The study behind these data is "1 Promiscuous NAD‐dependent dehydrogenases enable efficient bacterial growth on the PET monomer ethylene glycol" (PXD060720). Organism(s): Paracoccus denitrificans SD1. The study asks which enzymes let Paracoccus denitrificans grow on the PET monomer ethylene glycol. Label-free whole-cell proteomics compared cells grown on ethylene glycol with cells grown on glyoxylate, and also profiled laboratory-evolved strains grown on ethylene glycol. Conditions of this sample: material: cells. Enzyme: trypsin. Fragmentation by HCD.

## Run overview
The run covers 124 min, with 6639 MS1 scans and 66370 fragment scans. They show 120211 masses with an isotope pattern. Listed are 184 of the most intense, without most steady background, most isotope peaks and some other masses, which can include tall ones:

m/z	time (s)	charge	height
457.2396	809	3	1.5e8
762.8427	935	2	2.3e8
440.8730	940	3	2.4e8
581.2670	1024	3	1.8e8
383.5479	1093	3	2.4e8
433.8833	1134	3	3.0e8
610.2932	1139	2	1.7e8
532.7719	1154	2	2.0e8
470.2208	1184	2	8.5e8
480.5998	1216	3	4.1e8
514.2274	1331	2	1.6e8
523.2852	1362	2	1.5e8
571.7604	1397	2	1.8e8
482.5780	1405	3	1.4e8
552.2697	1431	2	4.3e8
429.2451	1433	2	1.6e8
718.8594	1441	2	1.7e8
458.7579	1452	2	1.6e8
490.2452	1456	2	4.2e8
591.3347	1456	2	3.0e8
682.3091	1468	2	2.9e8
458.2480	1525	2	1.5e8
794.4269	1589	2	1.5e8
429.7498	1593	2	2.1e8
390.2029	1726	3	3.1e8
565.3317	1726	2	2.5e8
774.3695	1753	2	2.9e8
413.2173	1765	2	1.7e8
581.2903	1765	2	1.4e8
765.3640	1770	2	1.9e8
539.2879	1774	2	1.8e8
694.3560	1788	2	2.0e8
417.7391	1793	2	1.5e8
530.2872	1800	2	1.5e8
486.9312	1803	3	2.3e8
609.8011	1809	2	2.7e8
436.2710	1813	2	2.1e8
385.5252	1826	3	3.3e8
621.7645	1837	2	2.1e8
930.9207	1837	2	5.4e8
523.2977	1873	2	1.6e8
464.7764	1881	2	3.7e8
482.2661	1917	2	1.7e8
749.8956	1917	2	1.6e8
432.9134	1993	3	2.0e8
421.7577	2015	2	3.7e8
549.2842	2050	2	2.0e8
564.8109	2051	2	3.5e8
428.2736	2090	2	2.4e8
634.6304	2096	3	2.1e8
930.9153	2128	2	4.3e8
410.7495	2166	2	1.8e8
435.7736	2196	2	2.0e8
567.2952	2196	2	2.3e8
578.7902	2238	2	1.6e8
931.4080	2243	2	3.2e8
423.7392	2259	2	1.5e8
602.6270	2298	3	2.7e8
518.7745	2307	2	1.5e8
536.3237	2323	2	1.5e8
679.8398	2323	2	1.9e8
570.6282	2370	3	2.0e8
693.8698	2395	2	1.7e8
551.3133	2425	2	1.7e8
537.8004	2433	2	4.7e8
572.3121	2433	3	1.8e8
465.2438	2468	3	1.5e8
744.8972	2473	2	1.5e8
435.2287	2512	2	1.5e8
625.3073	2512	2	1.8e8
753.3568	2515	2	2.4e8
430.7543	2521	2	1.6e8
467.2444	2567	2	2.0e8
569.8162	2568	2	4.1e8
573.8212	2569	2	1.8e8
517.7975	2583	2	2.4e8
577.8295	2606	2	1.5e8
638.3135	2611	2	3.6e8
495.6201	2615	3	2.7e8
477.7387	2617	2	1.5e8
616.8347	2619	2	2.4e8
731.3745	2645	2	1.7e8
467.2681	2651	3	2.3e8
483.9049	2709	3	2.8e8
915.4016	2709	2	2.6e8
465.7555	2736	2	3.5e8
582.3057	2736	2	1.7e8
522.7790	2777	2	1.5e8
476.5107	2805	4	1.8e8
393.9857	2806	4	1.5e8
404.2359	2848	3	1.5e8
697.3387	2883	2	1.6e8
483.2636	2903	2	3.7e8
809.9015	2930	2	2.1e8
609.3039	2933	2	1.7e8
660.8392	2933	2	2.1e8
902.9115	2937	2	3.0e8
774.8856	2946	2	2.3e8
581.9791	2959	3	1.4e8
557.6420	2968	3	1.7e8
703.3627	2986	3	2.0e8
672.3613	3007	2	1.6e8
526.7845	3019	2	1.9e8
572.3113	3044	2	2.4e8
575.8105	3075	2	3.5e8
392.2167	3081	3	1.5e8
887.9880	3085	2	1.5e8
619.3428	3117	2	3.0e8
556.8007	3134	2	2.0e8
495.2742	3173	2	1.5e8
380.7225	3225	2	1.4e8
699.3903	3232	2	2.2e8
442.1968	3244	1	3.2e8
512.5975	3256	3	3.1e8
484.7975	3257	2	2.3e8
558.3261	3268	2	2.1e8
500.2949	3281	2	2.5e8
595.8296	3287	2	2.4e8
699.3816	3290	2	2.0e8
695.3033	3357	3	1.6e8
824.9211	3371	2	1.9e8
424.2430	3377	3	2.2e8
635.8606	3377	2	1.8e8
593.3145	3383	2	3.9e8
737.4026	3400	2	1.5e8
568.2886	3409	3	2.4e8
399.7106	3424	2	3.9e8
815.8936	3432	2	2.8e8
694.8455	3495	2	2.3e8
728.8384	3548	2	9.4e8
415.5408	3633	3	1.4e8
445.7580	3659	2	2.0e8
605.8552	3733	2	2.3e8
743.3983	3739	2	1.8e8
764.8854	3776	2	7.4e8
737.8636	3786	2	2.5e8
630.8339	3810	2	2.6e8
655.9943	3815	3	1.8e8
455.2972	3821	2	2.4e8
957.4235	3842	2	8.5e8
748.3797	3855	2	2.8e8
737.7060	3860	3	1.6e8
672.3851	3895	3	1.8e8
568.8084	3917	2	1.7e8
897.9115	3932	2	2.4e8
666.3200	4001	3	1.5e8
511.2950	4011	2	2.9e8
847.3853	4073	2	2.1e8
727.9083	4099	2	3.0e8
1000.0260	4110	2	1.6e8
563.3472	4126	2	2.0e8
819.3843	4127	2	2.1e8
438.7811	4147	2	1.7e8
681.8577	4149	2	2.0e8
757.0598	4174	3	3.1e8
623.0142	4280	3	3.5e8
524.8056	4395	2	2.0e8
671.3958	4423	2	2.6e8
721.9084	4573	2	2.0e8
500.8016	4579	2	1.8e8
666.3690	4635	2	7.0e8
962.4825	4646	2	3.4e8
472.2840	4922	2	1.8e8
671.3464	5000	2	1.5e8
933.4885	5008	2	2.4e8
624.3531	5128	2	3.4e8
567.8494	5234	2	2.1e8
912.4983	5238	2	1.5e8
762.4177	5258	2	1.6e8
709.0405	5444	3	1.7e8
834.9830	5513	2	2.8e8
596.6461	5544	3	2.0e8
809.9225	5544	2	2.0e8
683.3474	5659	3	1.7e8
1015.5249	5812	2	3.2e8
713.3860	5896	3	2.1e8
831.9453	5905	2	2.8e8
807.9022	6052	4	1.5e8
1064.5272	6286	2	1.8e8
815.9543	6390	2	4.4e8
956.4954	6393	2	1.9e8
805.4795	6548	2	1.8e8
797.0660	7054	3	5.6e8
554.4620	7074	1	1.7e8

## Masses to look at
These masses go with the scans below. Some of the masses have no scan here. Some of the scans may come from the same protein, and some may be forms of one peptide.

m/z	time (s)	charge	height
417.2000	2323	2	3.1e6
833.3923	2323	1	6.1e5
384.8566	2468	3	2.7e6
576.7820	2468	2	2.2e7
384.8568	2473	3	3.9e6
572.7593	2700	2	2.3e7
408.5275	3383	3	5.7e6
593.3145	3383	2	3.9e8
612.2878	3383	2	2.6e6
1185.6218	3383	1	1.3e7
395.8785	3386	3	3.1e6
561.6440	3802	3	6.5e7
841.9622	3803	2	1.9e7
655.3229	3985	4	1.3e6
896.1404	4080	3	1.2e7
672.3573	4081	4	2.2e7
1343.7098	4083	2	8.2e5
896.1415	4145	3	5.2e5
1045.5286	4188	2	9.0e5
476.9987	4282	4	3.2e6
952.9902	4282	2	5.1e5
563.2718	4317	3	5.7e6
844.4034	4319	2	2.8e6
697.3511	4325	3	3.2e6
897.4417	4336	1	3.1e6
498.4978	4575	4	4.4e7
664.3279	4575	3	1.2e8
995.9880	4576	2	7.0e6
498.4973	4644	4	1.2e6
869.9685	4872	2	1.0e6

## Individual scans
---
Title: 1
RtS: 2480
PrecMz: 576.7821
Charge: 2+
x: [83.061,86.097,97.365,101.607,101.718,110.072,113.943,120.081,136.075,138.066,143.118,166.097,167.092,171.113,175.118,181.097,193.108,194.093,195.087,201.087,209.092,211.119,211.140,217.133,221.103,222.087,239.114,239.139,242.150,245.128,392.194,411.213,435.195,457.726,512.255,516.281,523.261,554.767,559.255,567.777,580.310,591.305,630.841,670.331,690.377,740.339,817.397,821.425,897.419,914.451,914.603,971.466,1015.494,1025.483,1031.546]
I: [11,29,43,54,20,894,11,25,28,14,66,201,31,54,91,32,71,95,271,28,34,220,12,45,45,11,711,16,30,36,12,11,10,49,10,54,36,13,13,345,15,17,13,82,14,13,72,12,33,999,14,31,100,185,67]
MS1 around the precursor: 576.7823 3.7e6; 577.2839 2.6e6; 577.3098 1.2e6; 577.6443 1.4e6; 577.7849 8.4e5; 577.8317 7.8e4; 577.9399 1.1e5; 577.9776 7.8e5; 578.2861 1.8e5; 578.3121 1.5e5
Proposed peptides:
1. HTPFFANYR [99%]
Source protein: Elongation factor Tu (tuf1, A1B002)
Peak assignments:
175.12,y1+
523.26,y4+
670.33,y5+
817.40,y6+
914.45,y7+
457.73,y7++
1015.49,y8+
239.11,b2+
435.20,y3-NH3+
897.42,y7-NH3+
221.10,b2-H2O+
211.12,a2+
567.78,precursor-H2O++
217.13,int(PF-CO)
245.13,int(PF)
392.19,int(PFF)
740.34,int(PFFANY)
110.07,imm(H)
120.08,imm(F)
136.08,imm(Y)

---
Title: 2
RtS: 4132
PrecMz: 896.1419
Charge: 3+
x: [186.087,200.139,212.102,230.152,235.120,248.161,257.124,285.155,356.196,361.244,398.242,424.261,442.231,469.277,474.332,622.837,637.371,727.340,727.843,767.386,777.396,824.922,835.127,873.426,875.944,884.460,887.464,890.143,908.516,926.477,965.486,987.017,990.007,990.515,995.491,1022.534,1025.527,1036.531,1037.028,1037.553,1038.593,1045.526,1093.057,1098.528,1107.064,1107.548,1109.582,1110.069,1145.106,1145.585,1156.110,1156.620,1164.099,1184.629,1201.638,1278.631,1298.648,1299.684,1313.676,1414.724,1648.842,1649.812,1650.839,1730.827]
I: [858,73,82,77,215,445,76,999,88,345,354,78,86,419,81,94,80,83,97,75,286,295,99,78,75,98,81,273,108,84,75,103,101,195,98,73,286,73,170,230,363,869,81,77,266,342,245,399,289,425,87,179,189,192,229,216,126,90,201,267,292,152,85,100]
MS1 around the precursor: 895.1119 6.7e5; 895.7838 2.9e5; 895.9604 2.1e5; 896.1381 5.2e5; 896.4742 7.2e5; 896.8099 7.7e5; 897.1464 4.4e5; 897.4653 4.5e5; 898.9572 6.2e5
Proposed peptides:
1. GQVLAKPGSVTPHTEFEAEAYILTK [99%]
Source protein: Elongation factor Tu (tuf1, A1B002)
Peak assignments:
248.16,y2+
361.24,y3+
474.33,y4+
908.52,y8+
1037.55,y9+
1184.63,y10+
1313.68,y11+
1414.72,y12+
1648.84,y14+
824.92,y14++
1045.53,y19++
1109.58,y20++
1145.11,y21++
1201.64,y22++
186.09,b2+
285.16,b3+
398.24,b4+
469.28,b5+
1038.59,b11+
990.01,b19++
1025.53,b20++
1107.06,b21++
230.15,y2-H2O+
767.39,y13-H2O++
1036.53,y19-H2O++
1037.03,y19-NH3++
1098.53,b21-NH3++
890.14,precursor-H2O+++
200.14,int(AK)
235.12,int(PH)
442.23,int(PGSVT)
990.52,b19++ isotope

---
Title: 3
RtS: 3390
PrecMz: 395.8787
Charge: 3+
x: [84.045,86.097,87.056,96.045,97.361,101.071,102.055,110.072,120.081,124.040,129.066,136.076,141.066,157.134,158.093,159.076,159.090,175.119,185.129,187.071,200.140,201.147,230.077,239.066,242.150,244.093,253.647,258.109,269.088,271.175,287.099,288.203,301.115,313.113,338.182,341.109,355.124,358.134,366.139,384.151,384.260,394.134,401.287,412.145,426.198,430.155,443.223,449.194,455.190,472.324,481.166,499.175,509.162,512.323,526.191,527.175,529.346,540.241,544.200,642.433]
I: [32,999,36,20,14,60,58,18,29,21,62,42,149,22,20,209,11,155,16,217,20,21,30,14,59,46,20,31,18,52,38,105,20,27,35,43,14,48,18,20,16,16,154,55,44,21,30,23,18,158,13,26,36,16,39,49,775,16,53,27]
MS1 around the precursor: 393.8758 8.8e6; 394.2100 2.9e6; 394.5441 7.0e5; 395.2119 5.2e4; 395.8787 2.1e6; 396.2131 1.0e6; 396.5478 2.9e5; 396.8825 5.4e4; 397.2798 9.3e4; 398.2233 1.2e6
Proposed peptides:
1. GEAGDNIGALLR [99%]
Source protein: Elongation factor Tu (tuf1, A1B002)
Peak assignments:
175.12,y1+
288.20,y2+
401.29,y3+
201.15,y3++
472.32,y4+
529.35,y5+
642.43,y6+
187.07,b2+
258.11,b3+
430.16,b5+
544.20,b6+
158.09,y1-NH3+
271.18,y2-NH3+
384.26,y3-NH3+
512.32,y5-NH3+
412.15,b5-H2O+
526.19,b6-H2O+
527.18,b6-NH3+
159.08,a2+
101.07,int(AG-CO)
129.07,int(AG)
157.13,int(AL-CO)
185.13,int(AL)
230.08,int(DN)
242.15,int(IGA)
244.09,int(AGD)
287.10,int(GDN)
358.13,int(AGDN)
84.05,imm(E-H2O)
86.10,imm(L/I)
87.06,imm(N)
102.06,imm(E)

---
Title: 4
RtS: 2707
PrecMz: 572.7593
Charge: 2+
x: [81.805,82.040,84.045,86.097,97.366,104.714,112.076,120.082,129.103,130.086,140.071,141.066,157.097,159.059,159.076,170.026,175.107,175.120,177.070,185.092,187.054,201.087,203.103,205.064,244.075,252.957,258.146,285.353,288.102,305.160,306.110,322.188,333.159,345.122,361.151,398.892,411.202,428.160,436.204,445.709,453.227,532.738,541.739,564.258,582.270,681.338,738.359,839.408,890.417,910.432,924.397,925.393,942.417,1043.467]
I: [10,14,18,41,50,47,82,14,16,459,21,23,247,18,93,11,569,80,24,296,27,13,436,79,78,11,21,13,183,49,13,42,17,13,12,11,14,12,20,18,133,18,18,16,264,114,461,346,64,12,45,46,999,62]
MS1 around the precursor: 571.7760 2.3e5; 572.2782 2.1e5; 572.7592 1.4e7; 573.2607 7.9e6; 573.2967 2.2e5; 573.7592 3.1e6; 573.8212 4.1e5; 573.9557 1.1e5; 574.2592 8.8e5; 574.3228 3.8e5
Proposed peptides:
1. TTCTGVEMFR [90%]
Source protein: Elongation factor Tu (tuf1, A1B002)
Peak assignments:
175.12,y1+
322.19,y2+
453.23,y3+
582.27,y4+
681.34,y5+
738.36,y6+
839.41,y7+
942.42,y8+
1043.47,y9+
203.10,b2+
306.11,b3+
305.16,y2-NH3+
436.20,y3-NH3+
564.26,y4-H2O+
411.20,y7-H2O++
925.39,y8-NH3+
185.09,b2-H2O+
288.10,b3-H2O+
175.11,a2+
129.10,int(GV-CO)
141.07,int(TG-H2O)
157.10,int(GV)
159.08,int(TG)
177.07,int(TC-CO)
187.05,int(TC-H2O)
205.06,int(TC)
258.15,int(TGV)
361.15,int(CTGV)
84.05,imm(E-H2O)
120.08,imm(F)

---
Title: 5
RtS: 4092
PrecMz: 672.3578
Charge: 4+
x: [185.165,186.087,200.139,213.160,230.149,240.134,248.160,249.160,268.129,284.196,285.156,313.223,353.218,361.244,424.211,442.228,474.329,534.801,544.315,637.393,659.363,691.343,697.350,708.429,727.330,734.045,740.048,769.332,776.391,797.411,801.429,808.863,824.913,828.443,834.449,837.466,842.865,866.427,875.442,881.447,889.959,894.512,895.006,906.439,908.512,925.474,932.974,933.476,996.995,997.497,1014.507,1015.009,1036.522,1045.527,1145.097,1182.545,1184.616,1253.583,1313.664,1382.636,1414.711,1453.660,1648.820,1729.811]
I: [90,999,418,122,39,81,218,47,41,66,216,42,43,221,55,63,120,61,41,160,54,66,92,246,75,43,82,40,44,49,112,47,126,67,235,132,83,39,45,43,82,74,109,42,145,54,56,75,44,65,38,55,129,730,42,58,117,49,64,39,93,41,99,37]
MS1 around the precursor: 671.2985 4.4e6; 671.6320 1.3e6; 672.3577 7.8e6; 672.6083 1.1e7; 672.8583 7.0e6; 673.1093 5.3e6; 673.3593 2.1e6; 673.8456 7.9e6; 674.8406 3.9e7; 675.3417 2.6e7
Same neutral mass as scan 2, in a different charge state. Recurring here: that scan's y8+, y10+, y11+, y12+, y14+, y14++, y19++ and y21++.
Proposed peptides:
1. GQVLAKPGSVTPHTEFEAEAYILTK [99%]
Source protein: Elongation factor Tu (tuf1, A1B002)
Peak assignments:
248.16,y2+
361.24,y3+
474.33,y4+
637.39,y5+
708.43,y6+
837.47,y7+
908.51,y8+
1184.62,y10+
1313.66,y11+
1414.71,y12+
776.39,y13++
1648.82,y14+
824.91,y14++
875.44,y15++
997.00,y18++
1045.53,y19++
697.35,y19+++
740.05,y20+++
1145.10,y21++
801.43,y22+++
834.45,y23+++
186.09,b2+
285.16,b3+
889.96,b17++
925.47,b18++
230.15,y2-H2O+
866.43,y15-H2O++
1036.52,y19-H2O++
268.13,b3-NH3+
881.45,b17-NH3++
185.17,int(VL-CO)
200.14,int(AK)
213.16,int(VL)
284.20,int(VLA)
313.22,int(LAK)
442.23,int(PGSVT)
997.50,y18++ isotope

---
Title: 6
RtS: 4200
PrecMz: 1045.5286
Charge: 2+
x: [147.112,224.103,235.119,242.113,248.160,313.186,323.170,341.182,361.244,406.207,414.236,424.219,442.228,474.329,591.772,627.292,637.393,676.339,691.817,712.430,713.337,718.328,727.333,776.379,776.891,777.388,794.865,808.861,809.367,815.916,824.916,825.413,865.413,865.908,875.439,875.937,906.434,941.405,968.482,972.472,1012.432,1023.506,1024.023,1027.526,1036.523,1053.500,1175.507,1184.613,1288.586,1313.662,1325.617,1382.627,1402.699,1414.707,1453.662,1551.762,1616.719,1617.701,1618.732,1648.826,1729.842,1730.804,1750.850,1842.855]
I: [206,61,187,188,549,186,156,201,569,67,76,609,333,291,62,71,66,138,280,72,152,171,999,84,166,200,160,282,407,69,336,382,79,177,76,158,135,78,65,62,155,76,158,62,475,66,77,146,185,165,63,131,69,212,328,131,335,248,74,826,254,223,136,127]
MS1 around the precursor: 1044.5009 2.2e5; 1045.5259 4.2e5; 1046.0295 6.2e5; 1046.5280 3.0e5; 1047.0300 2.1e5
Compared with scan 5, this peptide measures about 596.36 Da lighter. The peaks in common include scan 5's y5+, y10+, y11+, y12+, y13++, y14+, y14++ and y15++. Moved by the same mass, divided by the ion's charge: scan 5's b17++ to 591.77 (b11++ here), b18++ to 627.29 (b12++ here).
Proposed peptides:
1. PGSVTPHTEFEAEAYILTK [99%]
Source protein: Elongation factor Tu (tuf1, A1B002)
Peak assignments:
147.11,y1+
248.16,y2+
361.24,y3+
474.33,y4+
637.39,y5+
1184.61,y10+
1313.66,y11+
1414.71,y12+
1551.76,y13+
776.38,y13++
1648.83,y14+
824.92,y14++
875.44,y15++
968.48,y17++
242.11,b3+
341.18,b4+
442.23,b5+
676.34,b7+
777.39,b8+
906.43,b9+
1053.50,b10+
591.77,b11++
627.29,b12++
1382.63,b13+
691.82,b13++
1453.66,b14+
727.33,b14++
1616.72,b15+
808.86,b15++
865.41,b16++
972.47,b18++
815.92,y14-H2O++
224.10,b3-H2O+
323.17,b4-H2O+
424.22,b5-H2O+
718.33,b14-H2O++
313.19,a4+
414.24,a5+
1036.52,precursor-H2O++
235.12,int(PH)
809.37,b15++ isotope
825.41,y14++ isotope
875.94,y15++ isotope

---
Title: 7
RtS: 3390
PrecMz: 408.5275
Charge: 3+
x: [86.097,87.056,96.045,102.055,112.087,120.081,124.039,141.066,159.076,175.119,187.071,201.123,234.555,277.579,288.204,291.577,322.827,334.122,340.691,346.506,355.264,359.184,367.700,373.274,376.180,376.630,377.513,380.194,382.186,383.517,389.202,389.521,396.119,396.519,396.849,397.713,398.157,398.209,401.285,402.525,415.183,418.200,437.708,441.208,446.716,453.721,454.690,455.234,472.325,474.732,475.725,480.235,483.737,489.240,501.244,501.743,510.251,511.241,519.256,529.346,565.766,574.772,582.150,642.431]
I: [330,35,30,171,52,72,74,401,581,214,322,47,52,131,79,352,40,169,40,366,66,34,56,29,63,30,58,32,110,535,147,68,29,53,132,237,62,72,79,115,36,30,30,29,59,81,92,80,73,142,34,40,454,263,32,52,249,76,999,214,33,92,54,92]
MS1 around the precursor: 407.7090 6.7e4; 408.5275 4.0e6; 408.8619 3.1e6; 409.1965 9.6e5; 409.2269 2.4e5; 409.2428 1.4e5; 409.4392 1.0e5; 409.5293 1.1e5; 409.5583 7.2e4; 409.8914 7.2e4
Against scan 3, this peptide measures about 37.95 Da heavier. Recurring here: that scan's b2+, y1+, y2+, y3+, y4+, y5+ and y6+. Moved by the same mass: scan 3's b6+ to 582.15.
Proposed peptides:
1. GEAGDNIGALLR + a calcium ion in place of two protons (+37.947 Da) (site open) [90%]
Source protein: Elongation factor Tu (tuf1, A1B002)
Peak assignments:
175.12,y1+
288.20,y2+
401.29,y3+
472.33,y4+
529.35,y5+
642.43,y6+
483.74,y9++
322.83,y9+++
519.26,y10++
346.51,y10+++
389.52,y11+++
187.07,b2+
582.15,b6+
446.72,y8-NH3++
474.73,y9-H2O++
510.25,y10-H2O++
574.77,y11-H2O++
159.08,a2+
402.53,precursor-H2O+++
86.10,imm(L/I)
87.06,imm(N)
102.06,imm(E)
112.09,imm(R-NH3)

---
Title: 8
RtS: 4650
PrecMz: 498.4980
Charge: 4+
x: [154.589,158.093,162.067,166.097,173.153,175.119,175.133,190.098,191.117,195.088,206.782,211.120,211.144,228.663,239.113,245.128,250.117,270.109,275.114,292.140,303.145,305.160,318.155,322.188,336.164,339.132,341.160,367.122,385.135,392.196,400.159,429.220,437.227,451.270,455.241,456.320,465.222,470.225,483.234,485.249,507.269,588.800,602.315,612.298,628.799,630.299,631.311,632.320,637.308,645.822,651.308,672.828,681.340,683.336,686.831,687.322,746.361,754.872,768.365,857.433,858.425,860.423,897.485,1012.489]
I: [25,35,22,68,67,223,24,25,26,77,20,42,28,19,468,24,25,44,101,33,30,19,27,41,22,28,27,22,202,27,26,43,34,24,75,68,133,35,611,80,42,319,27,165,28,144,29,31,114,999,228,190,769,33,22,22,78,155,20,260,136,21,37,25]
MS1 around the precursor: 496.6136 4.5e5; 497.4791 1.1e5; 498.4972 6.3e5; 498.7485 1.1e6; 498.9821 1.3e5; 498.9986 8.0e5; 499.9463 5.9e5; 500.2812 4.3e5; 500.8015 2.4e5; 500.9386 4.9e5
Proposed peptides:
1. HTPFFANYRPQFYFR [99%]
Source protein: Elongation factor Tu (tuf1, A1B002)
Peak assignments:
175.12,y1+
322.19,y2+
485.25,y3+
632.32,y4+
857.43,y6+
429.22,y6++
507.27,y7++
588.80,y8++
645.82,y9++
681.34,y10++
754.87,y11++
239.11,b2+
336.16,b3+
483.23,b4+
630.30,b5+
158.09,y1-NH3+
305.16,y2-NH3+
637.31,y9-NH3++
672.83,y10-NH3++
746.36,y11-NH3++
318.16,b3-H2O+
465.22,b4-H2O+
612.30,b5-H2O+
683.34,b6-H2O+
211.12,a2+
455.24,a4+
245.13,int(PF)
392.20,int(PFF)

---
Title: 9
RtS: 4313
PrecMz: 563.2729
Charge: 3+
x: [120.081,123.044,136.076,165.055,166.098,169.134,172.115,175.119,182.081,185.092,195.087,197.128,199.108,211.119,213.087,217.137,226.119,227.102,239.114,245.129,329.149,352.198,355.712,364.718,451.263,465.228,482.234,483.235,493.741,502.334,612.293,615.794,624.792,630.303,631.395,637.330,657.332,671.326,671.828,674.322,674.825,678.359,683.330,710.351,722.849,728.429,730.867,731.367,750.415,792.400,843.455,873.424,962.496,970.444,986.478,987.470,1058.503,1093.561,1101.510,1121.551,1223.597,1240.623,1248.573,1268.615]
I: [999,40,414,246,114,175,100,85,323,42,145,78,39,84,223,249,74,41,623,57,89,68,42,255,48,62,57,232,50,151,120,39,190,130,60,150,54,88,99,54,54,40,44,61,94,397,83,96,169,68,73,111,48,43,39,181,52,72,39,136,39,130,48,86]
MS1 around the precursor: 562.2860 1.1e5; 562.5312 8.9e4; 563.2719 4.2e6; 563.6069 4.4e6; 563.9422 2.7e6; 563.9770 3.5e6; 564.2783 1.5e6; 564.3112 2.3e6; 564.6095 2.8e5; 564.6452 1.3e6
Relative to scan 8, the neutral mass is about 303.17 Da lighter. Shared peaks include scan 8's b2+, b4+ and b5+. Shifted by that mass: that scan's y3+ to 182.08 (y1+ here), y4+ to 329.15 (y2+ here).
Proposed peptides:
1. HTPFFANYRPQFY [99%]
Source protein: Elongation factor Tu (tuf1, A1B002)
Peak assignments:
182.08,y1+
329.15,y2+
873.42,y6+
987.47,y7+
1058.50,y8+
239.11,b2+
483.24,b4+
630.30,b5+
970.44,y7-NH3+
465.23,b4-H2O+
612.29,b5-H2O+
683.33,b6-H2O+
671.33,b11-H2O++
211.12,a2+
199.11,int(TP)
226.12,int(PQ)
245.13,int(PF)
120.08,imm(F)
136.08,imm(Y)
671.83,b11-H2O++ isotope

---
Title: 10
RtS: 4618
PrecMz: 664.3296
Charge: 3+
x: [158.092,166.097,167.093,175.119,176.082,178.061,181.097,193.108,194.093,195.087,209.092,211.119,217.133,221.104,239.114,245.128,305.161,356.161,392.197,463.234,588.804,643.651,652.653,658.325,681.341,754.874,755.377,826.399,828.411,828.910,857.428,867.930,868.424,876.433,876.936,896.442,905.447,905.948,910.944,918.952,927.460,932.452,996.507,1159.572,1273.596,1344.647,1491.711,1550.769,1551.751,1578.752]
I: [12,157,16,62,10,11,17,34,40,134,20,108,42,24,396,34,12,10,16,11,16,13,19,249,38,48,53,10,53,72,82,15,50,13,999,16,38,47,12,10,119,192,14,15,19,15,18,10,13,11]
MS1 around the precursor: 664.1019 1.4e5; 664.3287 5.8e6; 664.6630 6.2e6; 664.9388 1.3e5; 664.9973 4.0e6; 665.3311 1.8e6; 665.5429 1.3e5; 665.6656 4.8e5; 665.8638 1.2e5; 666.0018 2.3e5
Same neutral mass as scan 8, in a different charge state. Recurring here: scan 8's b2+, y1+, y6+, y8++, y10++ and y11++.
Proposed peptides:
1. HTPFFANYRPQFYFR [99%]
Source protein: Elongation factor Tu (tuf1, A1B002)
Peak assignments:
175.12,y1+
857.43,y6+
588.80,y8++
681.34,y10++
754.87,y11++
828.41,y12++
876.94,y13++
927.46,y14++
239.11,b2+
158.09,y1-NH3+
305.16,y2-NH3+
996.51,y7-NH3+
1159.57,y8-NH3+
1344.65,y10-NH3+
1491.71,y11-NH3+
868.42,y13-NH3++
918.95,y14-NH3++
221.10,b2-H2O+
826.40,b13-H2O++
211.12,a2+
658.33,precursor-H2O+++
217.13,int(PF-CO)
245.13,int(PF)
392.20,int(PFF)
463.23,int(PFFA)
755.38,y11++ isotope
828.91,y12++ isotope

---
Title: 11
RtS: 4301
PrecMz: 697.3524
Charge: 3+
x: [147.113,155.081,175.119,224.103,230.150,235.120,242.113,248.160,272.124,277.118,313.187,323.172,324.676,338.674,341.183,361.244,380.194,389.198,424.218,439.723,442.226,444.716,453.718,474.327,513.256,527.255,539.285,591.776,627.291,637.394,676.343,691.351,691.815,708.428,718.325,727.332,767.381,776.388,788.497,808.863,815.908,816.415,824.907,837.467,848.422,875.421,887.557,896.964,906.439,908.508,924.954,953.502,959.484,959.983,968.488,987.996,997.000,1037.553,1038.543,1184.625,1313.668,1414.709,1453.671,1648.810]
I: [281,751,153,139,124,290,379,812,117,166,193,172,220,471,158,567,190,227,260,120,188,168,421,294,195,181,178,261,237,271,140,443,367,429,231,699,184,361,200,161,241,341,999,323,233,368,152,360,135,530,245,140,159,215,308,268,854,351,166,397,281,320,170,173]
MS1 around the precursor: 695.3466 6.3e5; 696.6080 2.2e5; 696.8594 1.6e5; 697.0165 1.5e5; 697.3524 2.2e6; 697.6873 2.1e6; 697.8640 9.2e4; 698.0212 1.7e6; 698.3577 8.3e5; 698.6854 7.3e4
The same neutral mass as scan 6, at another charge, but 2 min later. Shared peaks include that scan's y5+, y10+, y11+, y12+, y13++, y14+, y14++ and y17++.
Proposed peptides:
1. PGSVTPHTEFEAEAYILTK [99%]
Source protein: Elongation factor Tu (tuf1, A1B002)
Peak assignments:
147.11,y1+
248.16,y2+
361.24,y3+
474.33,y4+
637.39,y5+
708.43,y6+
837.47,y7+
908.51,y8+
1037.55,y9+
1184.63,y10+
1313.67,y11+
1414.71,y12+
776.39,y13++
1648.81,y14+
824.91,y14++
968.49,y17++
997.00,y18++
155.08,b2+
242.11,b3+
341.18,b4+
442.23,b5+
539.29,b6+
676.34,b7+
338.67,b7++
389.20,b8++
906.44,b9+
453.72,b9++
527.26,b10++
591.78,b11++
627.29,b12++
691.82,b13++
1453.67,b14+
727.33,b14++
808.86,b15++
230.15,y2-H2O+
767.38,y13-H2O++
815.91,y14-H2O++
959.48,y17-H2O++
959.98,y17-NH3++
988.00,y18-H2O++
224.10,b3-H2O+
323.17,b4-H2O+
424.22,b5-H2O+
380.19,b8-H2O++
444.72,b9-H2O++
718.33,b14-H2O++
313.19,a4+
691.35,precursor-H2O+++
235.12,int(PH)
272.12,int(AEA)
277.12,int(EF)
816.42,y14-H2O++ isotope

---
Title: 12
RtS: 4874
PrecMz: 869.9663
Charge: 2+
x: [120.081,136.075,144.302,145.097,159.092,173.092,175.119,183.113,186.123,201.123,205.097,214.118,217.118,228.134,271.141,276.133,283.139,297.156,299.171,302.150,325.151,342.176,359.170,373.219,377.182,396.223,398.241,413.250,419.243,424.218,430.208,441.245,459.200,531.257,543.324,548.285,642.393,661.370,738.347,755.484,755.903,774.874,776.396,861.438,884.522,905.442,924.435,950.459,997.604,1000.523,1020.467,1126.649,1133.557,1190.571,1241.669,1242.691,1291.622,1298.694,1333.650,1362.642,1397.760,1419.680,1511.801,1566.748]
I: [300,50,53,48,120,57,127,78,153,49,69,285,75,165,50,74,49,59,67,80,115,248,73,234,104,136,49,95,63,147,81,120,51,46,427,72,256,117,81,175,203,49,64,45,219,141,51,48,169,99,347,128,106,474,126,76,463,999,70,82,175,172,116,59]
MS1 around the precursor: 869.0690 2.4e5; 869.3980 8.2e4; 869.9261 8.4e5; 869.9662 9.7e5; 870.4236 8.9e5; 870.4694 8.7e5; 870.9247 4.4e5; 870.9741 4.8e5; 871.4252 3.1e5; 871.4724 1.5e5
Proposed peptides:
1. GAVNVGDELEIVGIRPT [99%]
Source protein: Elongation factor Tu (tuf1, A1B002)
Peak assignments:
217.12,y2+
373.22,y3+
543.32,y5+
642.39,y6+
755.48,y7+
884.52,y8+
997.60,y9+
1126.65,y10+
1241.67,y11+
1298.69,y12+
1397.76,y13+
1511.80,y14+
228.13,b3+
342.18,b4+
441.25,b5+
325.15,b4-NH3+
424.22,b5-NH3+
413.25,a5+
186.12,int(VN-CO)
214.12,int(VN)
271.14,int(NVG)

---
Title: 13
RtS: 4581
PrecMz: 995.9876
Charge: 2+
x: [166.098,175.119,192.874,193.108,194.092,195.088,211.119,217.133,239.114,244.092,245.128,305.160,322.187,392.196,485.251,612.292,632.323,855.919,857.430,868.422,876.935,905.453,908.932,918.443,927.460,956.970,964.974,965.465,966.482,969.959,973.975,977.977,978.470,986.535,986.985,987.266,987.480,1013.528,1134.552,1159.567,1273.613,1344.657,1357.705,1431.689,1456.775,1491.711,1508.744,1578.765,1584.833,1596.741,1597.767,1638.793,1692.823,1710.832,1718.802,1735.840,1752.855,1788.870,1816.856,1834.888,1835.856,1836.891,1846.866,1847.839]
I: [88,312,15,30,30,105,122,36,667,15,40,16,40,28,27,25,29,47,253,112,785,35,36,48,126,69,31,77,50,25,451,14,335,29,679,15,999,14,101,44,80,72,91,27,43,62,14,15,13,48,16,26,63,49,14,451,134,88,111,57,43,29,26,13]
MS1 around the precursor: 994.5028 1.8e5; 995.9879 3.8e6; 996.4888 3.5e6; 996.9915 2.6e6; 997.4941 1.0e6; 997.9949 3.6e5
Same neutral mass as scan 8, in a different charge state. Shared peaks include that scan's b2+, y1+, y2+, y3+, y4+ and y6+.
Proposed peptides:
1. HTPFFANYRPQFYFR [99%]
Source protein: Elongation factor Tu (tuf1, A1B002)
Peak assignments:
175.12,y1+
322.19,y2+
485.25,y3+
632.32,y4+
857.43,y6+
1013.53,y7+
1508.74,y11+
1752.86,y13+
876.94,y13++
927.46,y14++
239.11,b2+
1134.55,b9+
1816.86,b14+
908.93,b14++
305.16,y2-NH3+
1159.57,y8-NH3+
1273.61,y9-NH3+
1344.66,y10-NH3+
1491.71,y11-NH3+
1638.79,y12-NH3+
1735.84,y13-NH3+
868.42,y13-NH3++
1836.89,y14-NH3+
612.29,b5-H2O+
211.12,a2+
1788.87,a14+
986.99,precursor-H2O++
987.48,precursor-NH3++
217.13,int(PF-CO)
245.13,int(PF)
392.20,int(PFF)

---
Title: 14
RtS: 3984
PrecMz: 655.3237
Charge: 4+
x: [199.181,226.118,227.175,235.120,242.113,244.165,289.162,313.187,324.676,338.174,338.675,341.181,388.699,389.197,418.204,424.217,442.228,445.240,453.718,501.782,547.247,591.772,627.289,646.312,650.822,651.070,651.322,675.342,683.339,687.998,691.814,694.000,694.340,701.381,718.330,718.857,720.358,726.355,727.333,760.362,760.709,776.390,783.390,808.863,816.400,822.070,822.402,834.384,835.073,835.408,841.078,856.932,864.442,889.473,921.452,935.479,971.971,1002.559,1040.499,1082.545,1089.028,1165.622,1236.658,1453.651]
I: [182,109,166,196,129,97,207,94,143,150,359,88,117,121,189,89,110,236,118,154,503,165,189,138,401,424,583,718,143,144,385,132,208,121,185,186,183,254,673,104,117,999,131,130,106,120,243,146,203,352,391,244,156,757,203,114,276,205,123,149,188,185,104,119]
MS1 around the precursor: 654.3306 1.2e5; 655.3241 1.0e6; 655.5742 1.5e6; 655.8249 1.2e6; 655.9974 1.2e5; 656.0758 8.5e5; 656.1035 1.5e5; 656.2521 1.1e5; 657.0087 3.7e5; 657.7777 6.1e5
Against scan 6, this peptide measures about 528.22 Da heavier. Shared peaks include that scan's b4+, b5+, b11++, b12++, b13++, b14+, b14++ and b15++. Shifted by that mass: that scan's y1+ to 675.34 (y6+ here), y2+ to 776.39 (y7+ here), y3+ to 889.47 (y8+ here), y4+ to 1002.56 (y9+ here), y5+ to 1165.62 (y10+ here).
Proposed peptides:
1. PGSVTPHTEFEAEAYILTKEEGGR [99%]
Source protein: Elongation factor Tu (tuf1, A1B002)
Peak assignments:
289.16,y3+
418.20,y4+
547.25,y5+
675.34,y6+
338.17,y6++
776.39,y7+
388.70,y7++
889.47,y8+
445.24,y8++
1002.56,y9+
501.78,y9++
1165.62,y10+
1236.66,y11+
783.39,y14++
856.93,y15++
921.45,y16++
971.97,y17++
1040.50,y18++
694.00,y18+++
1089.03,y19++
726.36,y19+++
822.07,y22+++
841.08,y23+++
242.11,b3+
341.18,b4+
442.23,b5+
338.68,b7++
389.20,b8++
453.72,b9++
591.77,b11++
627.29,b12++
691.81,b13++
1453.65,b14+
727.33,b14++
808.86,b15++
424.22,b5-H2O+
718.33,b14-H2O++
313.19,a4+
650.82,precursor-H2O++++
651.07,precursor-NH3++++
199.18,int(IL-CO)
227.18,int(IL)
235.12,int(PH)
651.32,precursor-NH3++++ isotope
694.34,y18+++ isotope
822.40,y22+++ isotope

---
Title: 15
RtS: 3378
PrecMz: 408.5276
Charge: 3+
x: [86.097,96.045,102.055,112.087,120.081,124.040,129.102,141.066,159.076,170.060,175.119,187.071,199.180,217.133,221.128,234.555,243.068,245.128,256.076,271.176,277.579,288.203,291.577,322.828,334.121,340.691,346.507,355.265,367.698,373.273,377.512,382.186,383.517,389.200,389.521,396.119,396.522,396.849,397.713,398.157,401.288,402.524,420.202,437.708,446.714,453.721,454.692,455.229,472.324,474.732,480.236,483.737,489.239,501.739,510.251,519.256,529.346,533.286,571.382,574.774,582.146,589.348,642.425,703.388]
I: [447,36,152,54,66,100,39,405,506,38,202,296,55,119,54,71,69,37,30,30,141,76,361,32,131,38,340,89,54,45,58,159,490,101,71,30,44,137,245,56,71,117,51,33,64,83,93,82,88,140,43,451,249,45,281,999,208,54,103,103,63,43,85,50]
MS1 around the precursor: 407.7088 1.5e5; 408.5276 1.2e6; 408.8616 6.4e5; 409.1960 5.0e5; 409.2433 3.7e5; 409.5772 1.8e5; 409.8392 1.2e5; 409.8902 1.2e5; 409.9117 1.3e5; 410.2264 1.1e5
The same precursor as scan 7 and at about the same time. Shared peaks include scan 7's y4+, y5+, y6+, y9++, y9+++, y10++, y10+++ and y11+++.
Proposed peptides:
1. GEAGDNIGALLR with a calcium ion in place of two protons (+37.947 Da); the site is not settled [90%]
Source protein: Elongation factor Tu (tuf1, A1B002)
Peak assignments:
175.12,y1+
288.20,y2+
401.29,y3+
472.32,y4+
529.35,y5+
642.43,y6+
455.23,y8++
483.74,y9++
322.83,y9+++
519.26,y10++
346.51,y10+++
389.52,y11+++
187.07,b2+
582.15,b6+
271.18,y2-NH3+
446.71,y8-NH3++
474.73,y9-H2O++
510.25,y10-H2O++
574.77,y11-H2O++
159.08,a2+
402.52,precursor-H2O+++
86.10,imm(L/I)
102.06,imm(E)
112.09,imm(R-NH3)

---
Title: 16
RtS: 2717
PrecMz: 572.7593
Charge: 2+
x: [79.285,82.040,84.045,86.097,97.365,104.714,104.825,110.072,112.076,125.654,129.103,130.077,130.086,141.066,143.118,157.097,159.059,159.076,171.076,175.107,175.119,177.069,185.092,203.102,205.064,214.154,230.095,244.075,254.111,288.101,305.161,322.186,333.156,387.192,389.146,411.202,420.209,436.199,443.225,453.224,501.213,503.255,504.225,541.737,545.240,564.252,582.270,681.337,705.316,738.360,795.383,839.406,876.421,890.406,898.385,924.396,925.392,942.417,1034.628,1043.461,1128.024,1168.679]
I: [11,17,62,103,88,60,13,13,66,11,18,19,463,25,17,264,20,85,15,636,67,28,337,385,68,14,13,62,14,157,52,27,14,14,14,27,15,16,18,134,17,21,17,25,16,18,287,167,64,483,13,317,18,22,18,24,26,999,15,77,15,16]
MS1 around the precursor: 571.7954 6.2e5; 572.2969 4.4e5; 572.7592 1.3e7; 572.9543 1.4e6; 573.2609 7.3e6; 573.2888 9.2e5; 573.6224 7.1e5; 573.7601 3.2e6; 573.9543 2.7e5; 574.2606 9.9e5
Same precursor as scan 4 and at about the same time. Shared peaks include scan 4's y2+, y3+, y4+, y5+, y6+, y7+, y8+ and y9+.
Proposed peptides:
1. TTCTGVEMFR [90%]
Source protein: Elongation factor Tu (tuf1, A1B002)
Peak assignments:
175.12,y1+
322.19,y2+
453.22,y3+
582.27,y4+
681.34,y5+
738.36,y6+
839.41,y7+
420.21,y7++
942.42,y8+
1043.46,y9+
203.10,b2+
305.16,y2-NH3+
436.20,y3-NH3+
411.20,y7-H2O++
924.40,y8-H2O+
925.39,y8-NH3+
185.09,b2-H2O+
288.10,b3-H2O+
389.15,b4-H2O+
545.24,b6-H2O+
175.11,a2+
564.25,precursor-NH3++
129.10,int(GV-CO)
141.07,int(TG-H2O)
157.10,int(GV)
159.08,int(TG)
177.07,int(TC-CO)
205.06,int(TC)
84.05,imm(E-H2O)

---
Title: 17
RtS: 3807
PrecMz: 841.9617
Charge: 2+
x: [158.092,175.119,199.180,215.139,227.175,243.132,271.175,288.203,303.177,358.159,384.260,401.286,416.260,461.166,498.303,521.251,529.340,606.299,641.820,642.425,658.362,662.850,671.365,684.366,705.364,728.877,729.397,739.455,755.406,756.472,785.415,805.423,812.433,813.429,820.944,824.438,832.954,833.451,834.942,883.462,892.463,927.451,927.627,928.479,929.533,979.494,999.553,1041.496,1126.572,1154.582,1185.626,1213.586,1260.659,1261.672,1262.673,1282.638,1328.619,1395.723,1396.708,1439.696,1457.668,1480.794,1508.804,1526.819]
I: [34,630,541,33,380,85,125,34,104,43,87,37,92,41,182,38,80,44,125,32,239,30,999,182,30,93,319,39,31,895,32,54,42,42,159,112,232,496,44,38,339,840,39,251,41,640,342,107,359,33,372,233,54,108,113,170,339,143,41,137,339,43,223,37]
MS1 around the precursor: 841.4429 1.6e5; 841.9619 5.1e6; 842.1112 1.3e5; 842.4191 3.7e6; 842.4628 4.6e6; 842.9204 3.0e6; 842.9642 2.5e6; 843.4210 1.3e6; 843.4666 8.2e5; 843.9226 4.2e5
Relative to scan 3, this peptide measures about 497.29 Da heavier. The peaks in common include scan 3's y1+, y2+, y3+, y5+ and y6+. Moved by the same mass: that scan's b2+ to 684.37 (b6+ here), b3+ to 755.41 (b7+ here), b5+ to 927.45 (b9+ here), b6+ to 1041.50 (b10+ here).
Proposed peptides:
1. LLDRGEAGDNIGALLR [99%]
Source protein: Elongation factor Tu (tuf1, A1B002)
Peak assignments:
175.12,y1+
288.20,y2+
401.29,y3+
529.34,y5+
642.43,y6+
756.47,y7+
999.55,y10+
1185.63,y12+
671.37,y13++
728.88,y14++
785.42,y15++
227.18,b2+
498.30,b4+
684.37,b6+
755.41,b7+
927.45,b9+
1041.50,b10+
521.25,b10++
1154.58,b11+
606.30,b12++
1282.64,b13+
641.82,b13++
1395.72,b14+
1508.80,b15+
158.09,y1-NH3+
271.18,y2-NH3+
384.26,y3-NH3+
662.85,y13-NH3++
199.18,a2+
832.95,precursor-H2O++
833.45,precursor-NH3++
Likely also present: LLEDSFSYANQLGAR [z=2] - y3+ 303.18, y4+ 416.26, y6+ 658.36, y7+ 729.40, y8+ 892.46, y9+ 979.49, y11+ 1213.59, y12+ 1328.62, y13+ 1457.67

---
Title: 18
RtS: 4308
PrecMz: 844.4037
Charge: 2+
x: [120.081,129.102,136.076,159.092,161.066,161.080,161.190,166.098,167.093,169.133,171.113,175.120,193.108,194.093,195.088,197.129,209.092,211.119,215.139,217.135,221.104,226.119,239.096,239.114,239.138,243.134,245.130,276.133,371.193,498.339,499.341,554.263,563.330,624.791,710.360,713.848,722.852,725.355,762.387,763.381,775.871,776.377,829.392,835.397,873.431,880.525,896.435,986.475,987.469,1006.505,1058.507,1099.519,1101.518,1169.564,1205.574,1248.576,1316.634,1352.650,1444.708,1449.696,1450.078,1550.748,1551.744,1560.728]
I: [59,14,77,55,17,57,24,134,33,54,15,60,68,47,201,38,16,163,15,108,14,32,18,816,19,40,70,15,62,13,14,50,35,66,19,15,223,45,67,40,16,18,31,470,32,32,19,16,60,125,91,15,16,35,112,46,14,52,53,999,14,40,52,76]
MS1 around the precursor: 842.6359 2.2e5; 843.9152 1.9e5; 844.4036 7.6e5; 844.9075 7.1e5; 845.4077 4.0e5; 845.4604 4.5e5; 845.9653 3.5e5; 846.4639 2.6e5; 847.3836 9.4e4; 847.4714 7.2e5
Same neutral mass as scan 9, in a different charge state and at about the same time. Shared peaks include that scan's b2+, y6+, y7+ and y8+.
Proposed peptides:
1. HTPFFANYRPQFY [99%]
Source protein: Elongation factor Tu (tuf1, A1B002)
Peak assignments:
554.26,y4+
710.36,y5+
873.43,y6+
987.47,y7+
1058.51,y8+
1205.57,y9+
1352.65,y10+
1449.70,y11+
725.36,y11++
1550.75,y12+
775.87,y12++
239.11,b2+
221.10,b2-H2O+
211.12,a2+
835.40,precursor-H2O++
217.14,int(PF-CO)
226.12,int(PQ)
245.13,int(PF)
276.13,int(QF)
120.08,imm(F)
136.08,imm(Y)
776.38,y12++ isotope
1551.74,y12+ isotope

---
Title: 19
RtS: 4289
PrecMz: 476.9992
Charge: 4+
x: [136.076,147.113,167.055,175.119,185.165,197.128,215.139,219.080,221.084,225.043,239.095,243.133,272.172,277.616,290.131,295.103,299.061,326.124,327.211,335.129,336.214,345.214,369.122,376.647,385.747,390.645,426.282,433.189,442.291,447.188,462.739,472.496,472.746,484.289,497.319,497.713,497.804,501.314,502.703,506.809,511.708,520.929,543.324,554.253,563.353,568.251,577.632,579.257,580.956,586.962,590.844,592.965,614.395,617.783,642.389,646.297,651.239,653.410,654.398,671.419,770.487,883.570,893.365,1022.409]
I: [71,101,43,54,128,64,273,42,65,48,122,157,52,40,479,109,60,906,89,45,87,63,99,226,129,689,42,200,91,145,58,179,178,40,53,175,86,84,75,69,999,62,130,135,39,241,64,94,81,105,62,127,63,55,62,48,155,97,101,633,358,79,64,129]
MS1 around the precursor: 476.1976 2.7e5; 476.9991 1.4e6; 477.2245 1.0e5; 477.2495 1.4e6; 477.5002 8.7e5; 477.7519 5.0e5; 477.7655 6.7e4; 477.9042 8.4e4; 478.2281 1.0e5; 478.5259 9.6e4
Proposed peptides:
1. GAVNVGDELEIVGIRPTK plus a calcium ion in place of two protons (+37.947 Da), site not determined [90%]
Source protein: Elongation factor Tu (tuf1, A1B002)
Peak assignments:
147.11,y1+
345.21,y3+
501.31,y4+
614.40,y5+
671.42,y6+
336.21,y6++
770.49,y7+
385.75,y7++
883.57,y8+
442.29,y8++
506.81,y9++
563.35,y10++
651.24,b7+
893.37,b9+
1022.41,b10+
484.29,y4-NH3+
653.41,y6-H2O+
654.40,y6-NH3+
327.21,y6-H2O++
497.80,y9-H2O++
472.50,precursor-H2O++++
472.75,precursor-NH3++++
426.28,int(VGIR)

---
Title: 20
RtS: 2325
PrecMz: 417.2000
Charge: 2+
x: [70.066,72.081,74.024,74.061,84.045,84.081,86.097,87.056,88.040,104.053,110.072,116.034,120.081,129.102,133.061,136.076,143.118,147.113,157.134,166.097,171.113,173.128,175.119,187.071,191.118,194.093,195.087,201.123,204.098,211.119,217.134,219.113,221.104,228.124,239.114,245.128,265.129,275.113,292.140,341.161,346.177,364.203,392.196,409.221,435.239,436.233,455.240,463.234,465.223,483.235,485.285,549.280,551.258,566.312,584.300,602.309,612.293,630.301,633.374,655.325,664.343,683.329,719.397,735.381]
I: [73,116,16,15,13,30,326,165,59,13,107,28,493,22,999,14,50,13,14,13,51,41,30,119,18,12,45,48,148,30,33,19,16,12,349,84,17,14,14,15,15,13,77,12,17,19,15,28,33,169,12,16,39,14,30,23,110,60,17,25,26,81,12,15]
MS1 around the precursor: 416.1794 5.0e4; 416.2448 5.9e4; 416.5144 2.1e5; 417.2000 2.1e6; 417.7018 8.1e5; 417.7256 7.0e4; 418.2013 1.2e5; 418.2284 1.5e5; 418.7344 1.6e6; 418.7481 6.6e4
Compared with scan 18, the neutral mass is about 854.41 Da lighter. Recurring here: scan 18's b2+. Shifted by that mass: that scan's y7+ to 133.06 (y1+ here), y8+ to 204.10 (y2+ here).
Proposed peptides:
1. HTPFFAN [90%]
Source protein: Elongation factor Tu (tuf1, A1B002)
Peak assignments:
133.06,y1+
204.10,y2+
239.11,b2+
483.24,b4+
630.30,b5+
116.03,y1-NH3+
187.07,y2-NH3+
221.10,b2-H2O+
465.22,b4-H2O+
612.29,b5-H2O+
683.33,b6-H2O+
211.12,a2+
455.24,a4+
602.31,a5+
191.12,int(FA-CO)
217.13,int(PF-CO)
219.11,int(FA)
245.13,int(PF)
346.18,int(TPF)
392.20,int(PFF)
463.23,int(PFFA)
70.07,imm(P)
74.06,imm(T)
87.06,imm(N)
110.07,imm(H)
120.08,imm(F)

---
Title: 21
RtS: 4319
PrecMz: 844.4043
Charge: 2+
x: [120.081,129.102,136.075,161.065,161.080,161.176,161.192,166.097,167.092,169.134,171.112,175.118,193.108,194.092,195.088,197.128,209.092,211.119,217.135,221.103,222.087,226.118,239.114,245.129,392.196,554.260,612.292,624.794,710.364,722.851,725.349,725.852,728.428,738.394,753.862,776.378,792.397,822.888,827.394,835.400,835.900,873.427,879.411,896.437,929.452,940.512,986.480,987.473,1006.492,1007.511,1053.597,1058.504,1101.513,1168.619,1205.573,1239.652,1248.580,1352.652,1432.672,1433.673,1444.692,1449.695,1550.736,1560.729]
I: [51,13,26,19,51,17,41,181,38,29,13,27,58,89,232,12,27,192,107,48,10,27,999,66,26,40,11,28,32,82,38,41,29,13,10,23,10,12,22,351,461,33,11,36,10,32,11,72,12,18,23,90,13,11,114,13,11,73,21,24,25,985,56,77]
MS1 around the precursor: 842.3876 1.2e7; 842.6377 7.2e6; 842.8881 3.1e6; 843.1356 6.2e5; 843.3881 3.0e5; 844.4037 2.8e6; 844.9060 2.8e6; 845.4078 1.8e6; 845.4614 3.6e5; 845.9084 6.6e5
The same precursor as scan 18 and at about the same time. The peaks in common include scan 18's y6+, y7+, y8+, y9+, y10+, y11+, y11++ and y12+.
Proposed peptides:
1. HTPFFANYRPQFY [99%]
Source protein: Elongation factor Tu (tuf1, A1B002)
Peak assignments:
554.26,y4+
710.36,y5+
873.43,y6+
987.47,y7+
1058.50,y8+
1205.57,y9+
1352.65,y10+
1449.70,y11+
725.35,y11++
1550.74,y12+
239.11,b2+
753.86,b12++
1432.67,y11-NH3+
221.10,b2-H2O+
612.29,b5-H2O+
211.12,a2+
835.40,precursor-H2O++
835.90,precursor-NH3++
217.14,int(PF-CO)
226.12,int(PQ)
245.13,int(PF)
392.20,int(PFF)
120.08,imm(F)
136.08,imm(Y)
725.85,y11++ isotope
1433.67,y11-NH3+ isotope

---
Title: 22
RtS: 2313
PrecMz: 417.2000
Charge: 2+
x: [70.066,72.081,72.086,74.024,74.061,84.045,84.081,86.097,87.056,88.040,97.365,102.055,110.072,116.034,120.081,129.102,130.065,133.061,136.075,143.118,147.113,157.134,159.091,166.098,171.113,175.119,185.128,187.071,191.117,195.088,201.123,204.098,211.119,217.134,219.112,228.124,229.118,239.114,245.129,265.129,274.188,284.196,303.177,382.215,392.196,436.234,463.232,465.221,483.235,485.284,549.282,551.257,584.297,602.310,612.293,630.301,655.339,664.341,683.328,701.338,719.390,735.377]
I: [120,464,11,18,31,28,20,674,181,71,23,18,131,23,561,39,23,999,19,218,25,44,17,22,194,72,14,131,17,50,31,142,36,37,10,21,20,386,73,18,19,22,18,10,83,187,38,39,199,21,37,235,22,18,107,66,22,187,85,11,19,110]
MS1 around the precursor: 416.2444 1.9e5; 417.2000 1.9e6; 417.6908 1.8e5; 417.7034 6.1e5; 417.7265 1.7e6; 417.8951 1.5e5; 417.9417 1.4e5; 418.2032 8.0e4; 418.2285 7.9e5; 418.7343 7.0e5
The same precursor as scan 20 and at about the same time. Shared peaks include that scan's b2+, b4+, b5+, y1+ and y2+.
Proposed peptides:
1. HTPFFAN [90%]
Source protein: Elongation factor Tu (tuf1, A1B002)
Peak assignments:
133.06,y1+
204.10,y2+
239.11,b2+
483.24,b4+
630.30,b5+
701.34,b6+
116.03,y1-NH3+
187.07,y2-NH3+
465.22,b4-H2O+
612.29,b5-H2O+
683.33,b6-H2O+
211.12,a2+
602.31,a5+
191.12,int(FA-CO)
217.13,int(PF-CO)
219.11,int(FA)
245.13,int(PF)
392.20,int(PFF)
463.23,int(PFFA)
70.07,imm(P)
74.06,imm(T)
87.06,imm(N)
110.07,imm(H)
120.08,imm(F)

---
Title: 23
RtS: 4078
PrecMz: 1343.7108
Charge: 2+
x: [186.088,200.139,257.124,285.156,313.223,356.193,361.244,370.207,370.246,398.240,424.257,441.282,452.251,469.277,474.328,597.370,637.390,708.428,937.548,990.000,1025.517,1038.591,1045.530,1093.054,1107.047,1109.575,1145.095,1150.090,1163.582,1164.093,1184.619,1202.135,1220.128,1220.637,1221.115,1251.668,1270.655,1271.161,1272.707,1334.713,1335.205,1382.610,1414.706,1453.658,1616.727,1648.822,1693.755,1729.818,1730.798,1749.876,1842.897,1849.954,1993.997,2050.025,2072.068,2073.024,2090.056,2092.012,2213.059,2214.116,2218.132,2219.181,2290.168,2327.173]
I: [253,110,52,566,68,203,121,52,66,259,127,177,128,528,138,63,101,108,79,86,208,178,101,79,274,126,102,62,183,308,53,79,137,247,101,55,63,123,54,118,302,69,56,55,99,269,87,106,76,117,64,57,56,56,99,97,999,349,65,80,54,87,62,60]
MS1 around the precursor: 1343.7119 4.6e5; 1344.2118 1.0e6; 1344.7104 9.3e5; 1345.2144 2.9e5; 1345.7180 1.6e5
Same neutral mass as scan 2, in a different charge state. Recurring here: that scan's y3+, y4+, y10+, y12+, y14+, y19++, y20++ and y21++.
Proposed peptides:
1. GQVLAKPGSVTPHTEFEAEAYILTK [99%]
Source protein: Elongation factor Tu (tuf1, A1B002)
Peak assignments:
361.24,y3+
474.33,y4+
637.39,y5+
708.43,y6+
1184.62,y10+
1414.71,y12+
1648.82,y14+
1749.88,y15+
2090.06,y19+
1045.53,y19++
2218.13,y20+
1109.58,y20++
1145.10,y21++
186.09,b2+
285.16,b3+
398.24,b4+
469.28,b5+
597.37,b6+
937.55,b10+
1038.59,b11+
1272.71,b13+
1849.95,b18+
990.00,b19++
2050.03,b20+
1025.52,b20++
1107.05,b21++
1163.58,b22++
1220.13,b23++
1270.66,b24++
2073.02,y19-NH3+
452.25,b5-NH3+
370.25,a4+
441.28,a5+
1334.71,precursor-H2O++
1335.21,precursor-NH3++
200.14,int(AK)
313.22,int(LAK)
370.21,int(KPGS)
1164.09,b22++ isotope
1220.64,b23++ isotope
1271.16,b24++ isotope

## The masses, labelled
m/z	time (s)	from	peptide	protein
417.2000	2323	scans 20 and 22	HTPFFAN	tuf1
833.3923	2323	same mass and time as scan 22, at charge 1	HTPFFAN	tuf1
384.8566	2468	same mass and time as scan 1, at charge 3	HTPFFANYR	tuf1
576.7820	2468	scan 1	HTPFFANYR	tuf1
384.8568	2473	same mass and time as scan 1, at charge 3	HTPFFANYR	tuf1
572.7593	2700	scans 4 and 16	TTCTGVEMFR	tuf1
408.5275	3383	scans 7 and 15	GEAGDNIGALLR with a calcium ion in place of two protons (+37.947 Da); the site is not settled	tuf1
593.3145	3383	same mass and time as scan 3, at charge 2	GEAGDNIGALLR	tuf1
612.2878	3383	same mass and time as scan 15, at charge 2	GEAGDNIGALLR + a calcium ion in place of two protons (+37.947 Da) (site open)	tuf1
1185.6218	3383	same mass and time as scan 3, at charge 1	GEAGDNIGALLR	tuf1
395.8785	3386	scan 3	GEAGDNIGALLR	tuf1
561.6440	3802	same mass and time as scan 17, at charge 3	LLDRGEAGDNIGALLR	tuf1
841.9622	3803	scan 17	LLDRGEAGDNIGALLR	tuf1
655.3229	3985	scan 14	PGSVTPHTEFEAEAYILTKEEGGR	tuf1
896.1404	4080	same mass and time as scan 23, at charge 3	GQVLAKPGSVTPHTEFEAEAYILTK	tuf1
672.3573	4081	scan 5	GQVLAKPGSVTPHTEFEAEAYILTK	tuf1
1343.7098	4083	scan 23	GQVLAKPGSVTPHTEFEAEAYILTK	tuf1
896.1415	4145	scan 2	GQVLAKPGSVTPHTEFEAEAYILTK	tuf1
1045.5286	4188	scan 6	PGSVTPHTEFEAEAYILTK	tuf1
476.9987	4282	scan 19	GAVNVGDELEIVGIRPTK and a calcium ion in place of two protons (+37.947 Da), position not fixed by the fragments	tuf1
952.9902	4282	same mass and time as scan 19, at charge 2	GAVNVGDELEIVGIRPTK with a calcium ion in place of two protons (+37.947 Da) (unlocalised)	tuf1
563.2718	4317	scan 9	HTPFFANYRPQFY	tuf1
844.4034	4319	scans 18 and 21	HTPFFANYRPQFY	tuf1
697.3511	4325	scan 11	PGSVTPHTEFEAEAYILTK	tuf1
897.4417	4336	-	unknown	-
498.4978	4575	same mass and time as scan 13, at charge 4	HTPFFANYRPQFYFR	tuf1
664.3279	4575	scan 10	HTPFFANYRPQFYFR	tuf1
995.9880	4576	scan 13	HTPFFANYRPQFYFR	tuf1
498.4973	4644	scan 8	HTPFFANYRPQFYFR	tuf1
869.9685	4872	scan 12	GAVNVGDELEIVGIRPT	tuf1

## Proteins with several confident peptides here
- Scans 1, 2, 3, 4, 5, 6, 7, 8, 9, 10, 11, 12, 13, 14, 15, 16, 17, 18, 19, 20, 21, 22 and 23: 12 peptides of Elongation factor Tu (tuf1, A1B002). These scans cover residues 232-249, 251-260, 262-277 and 287-331 of its 391 residues.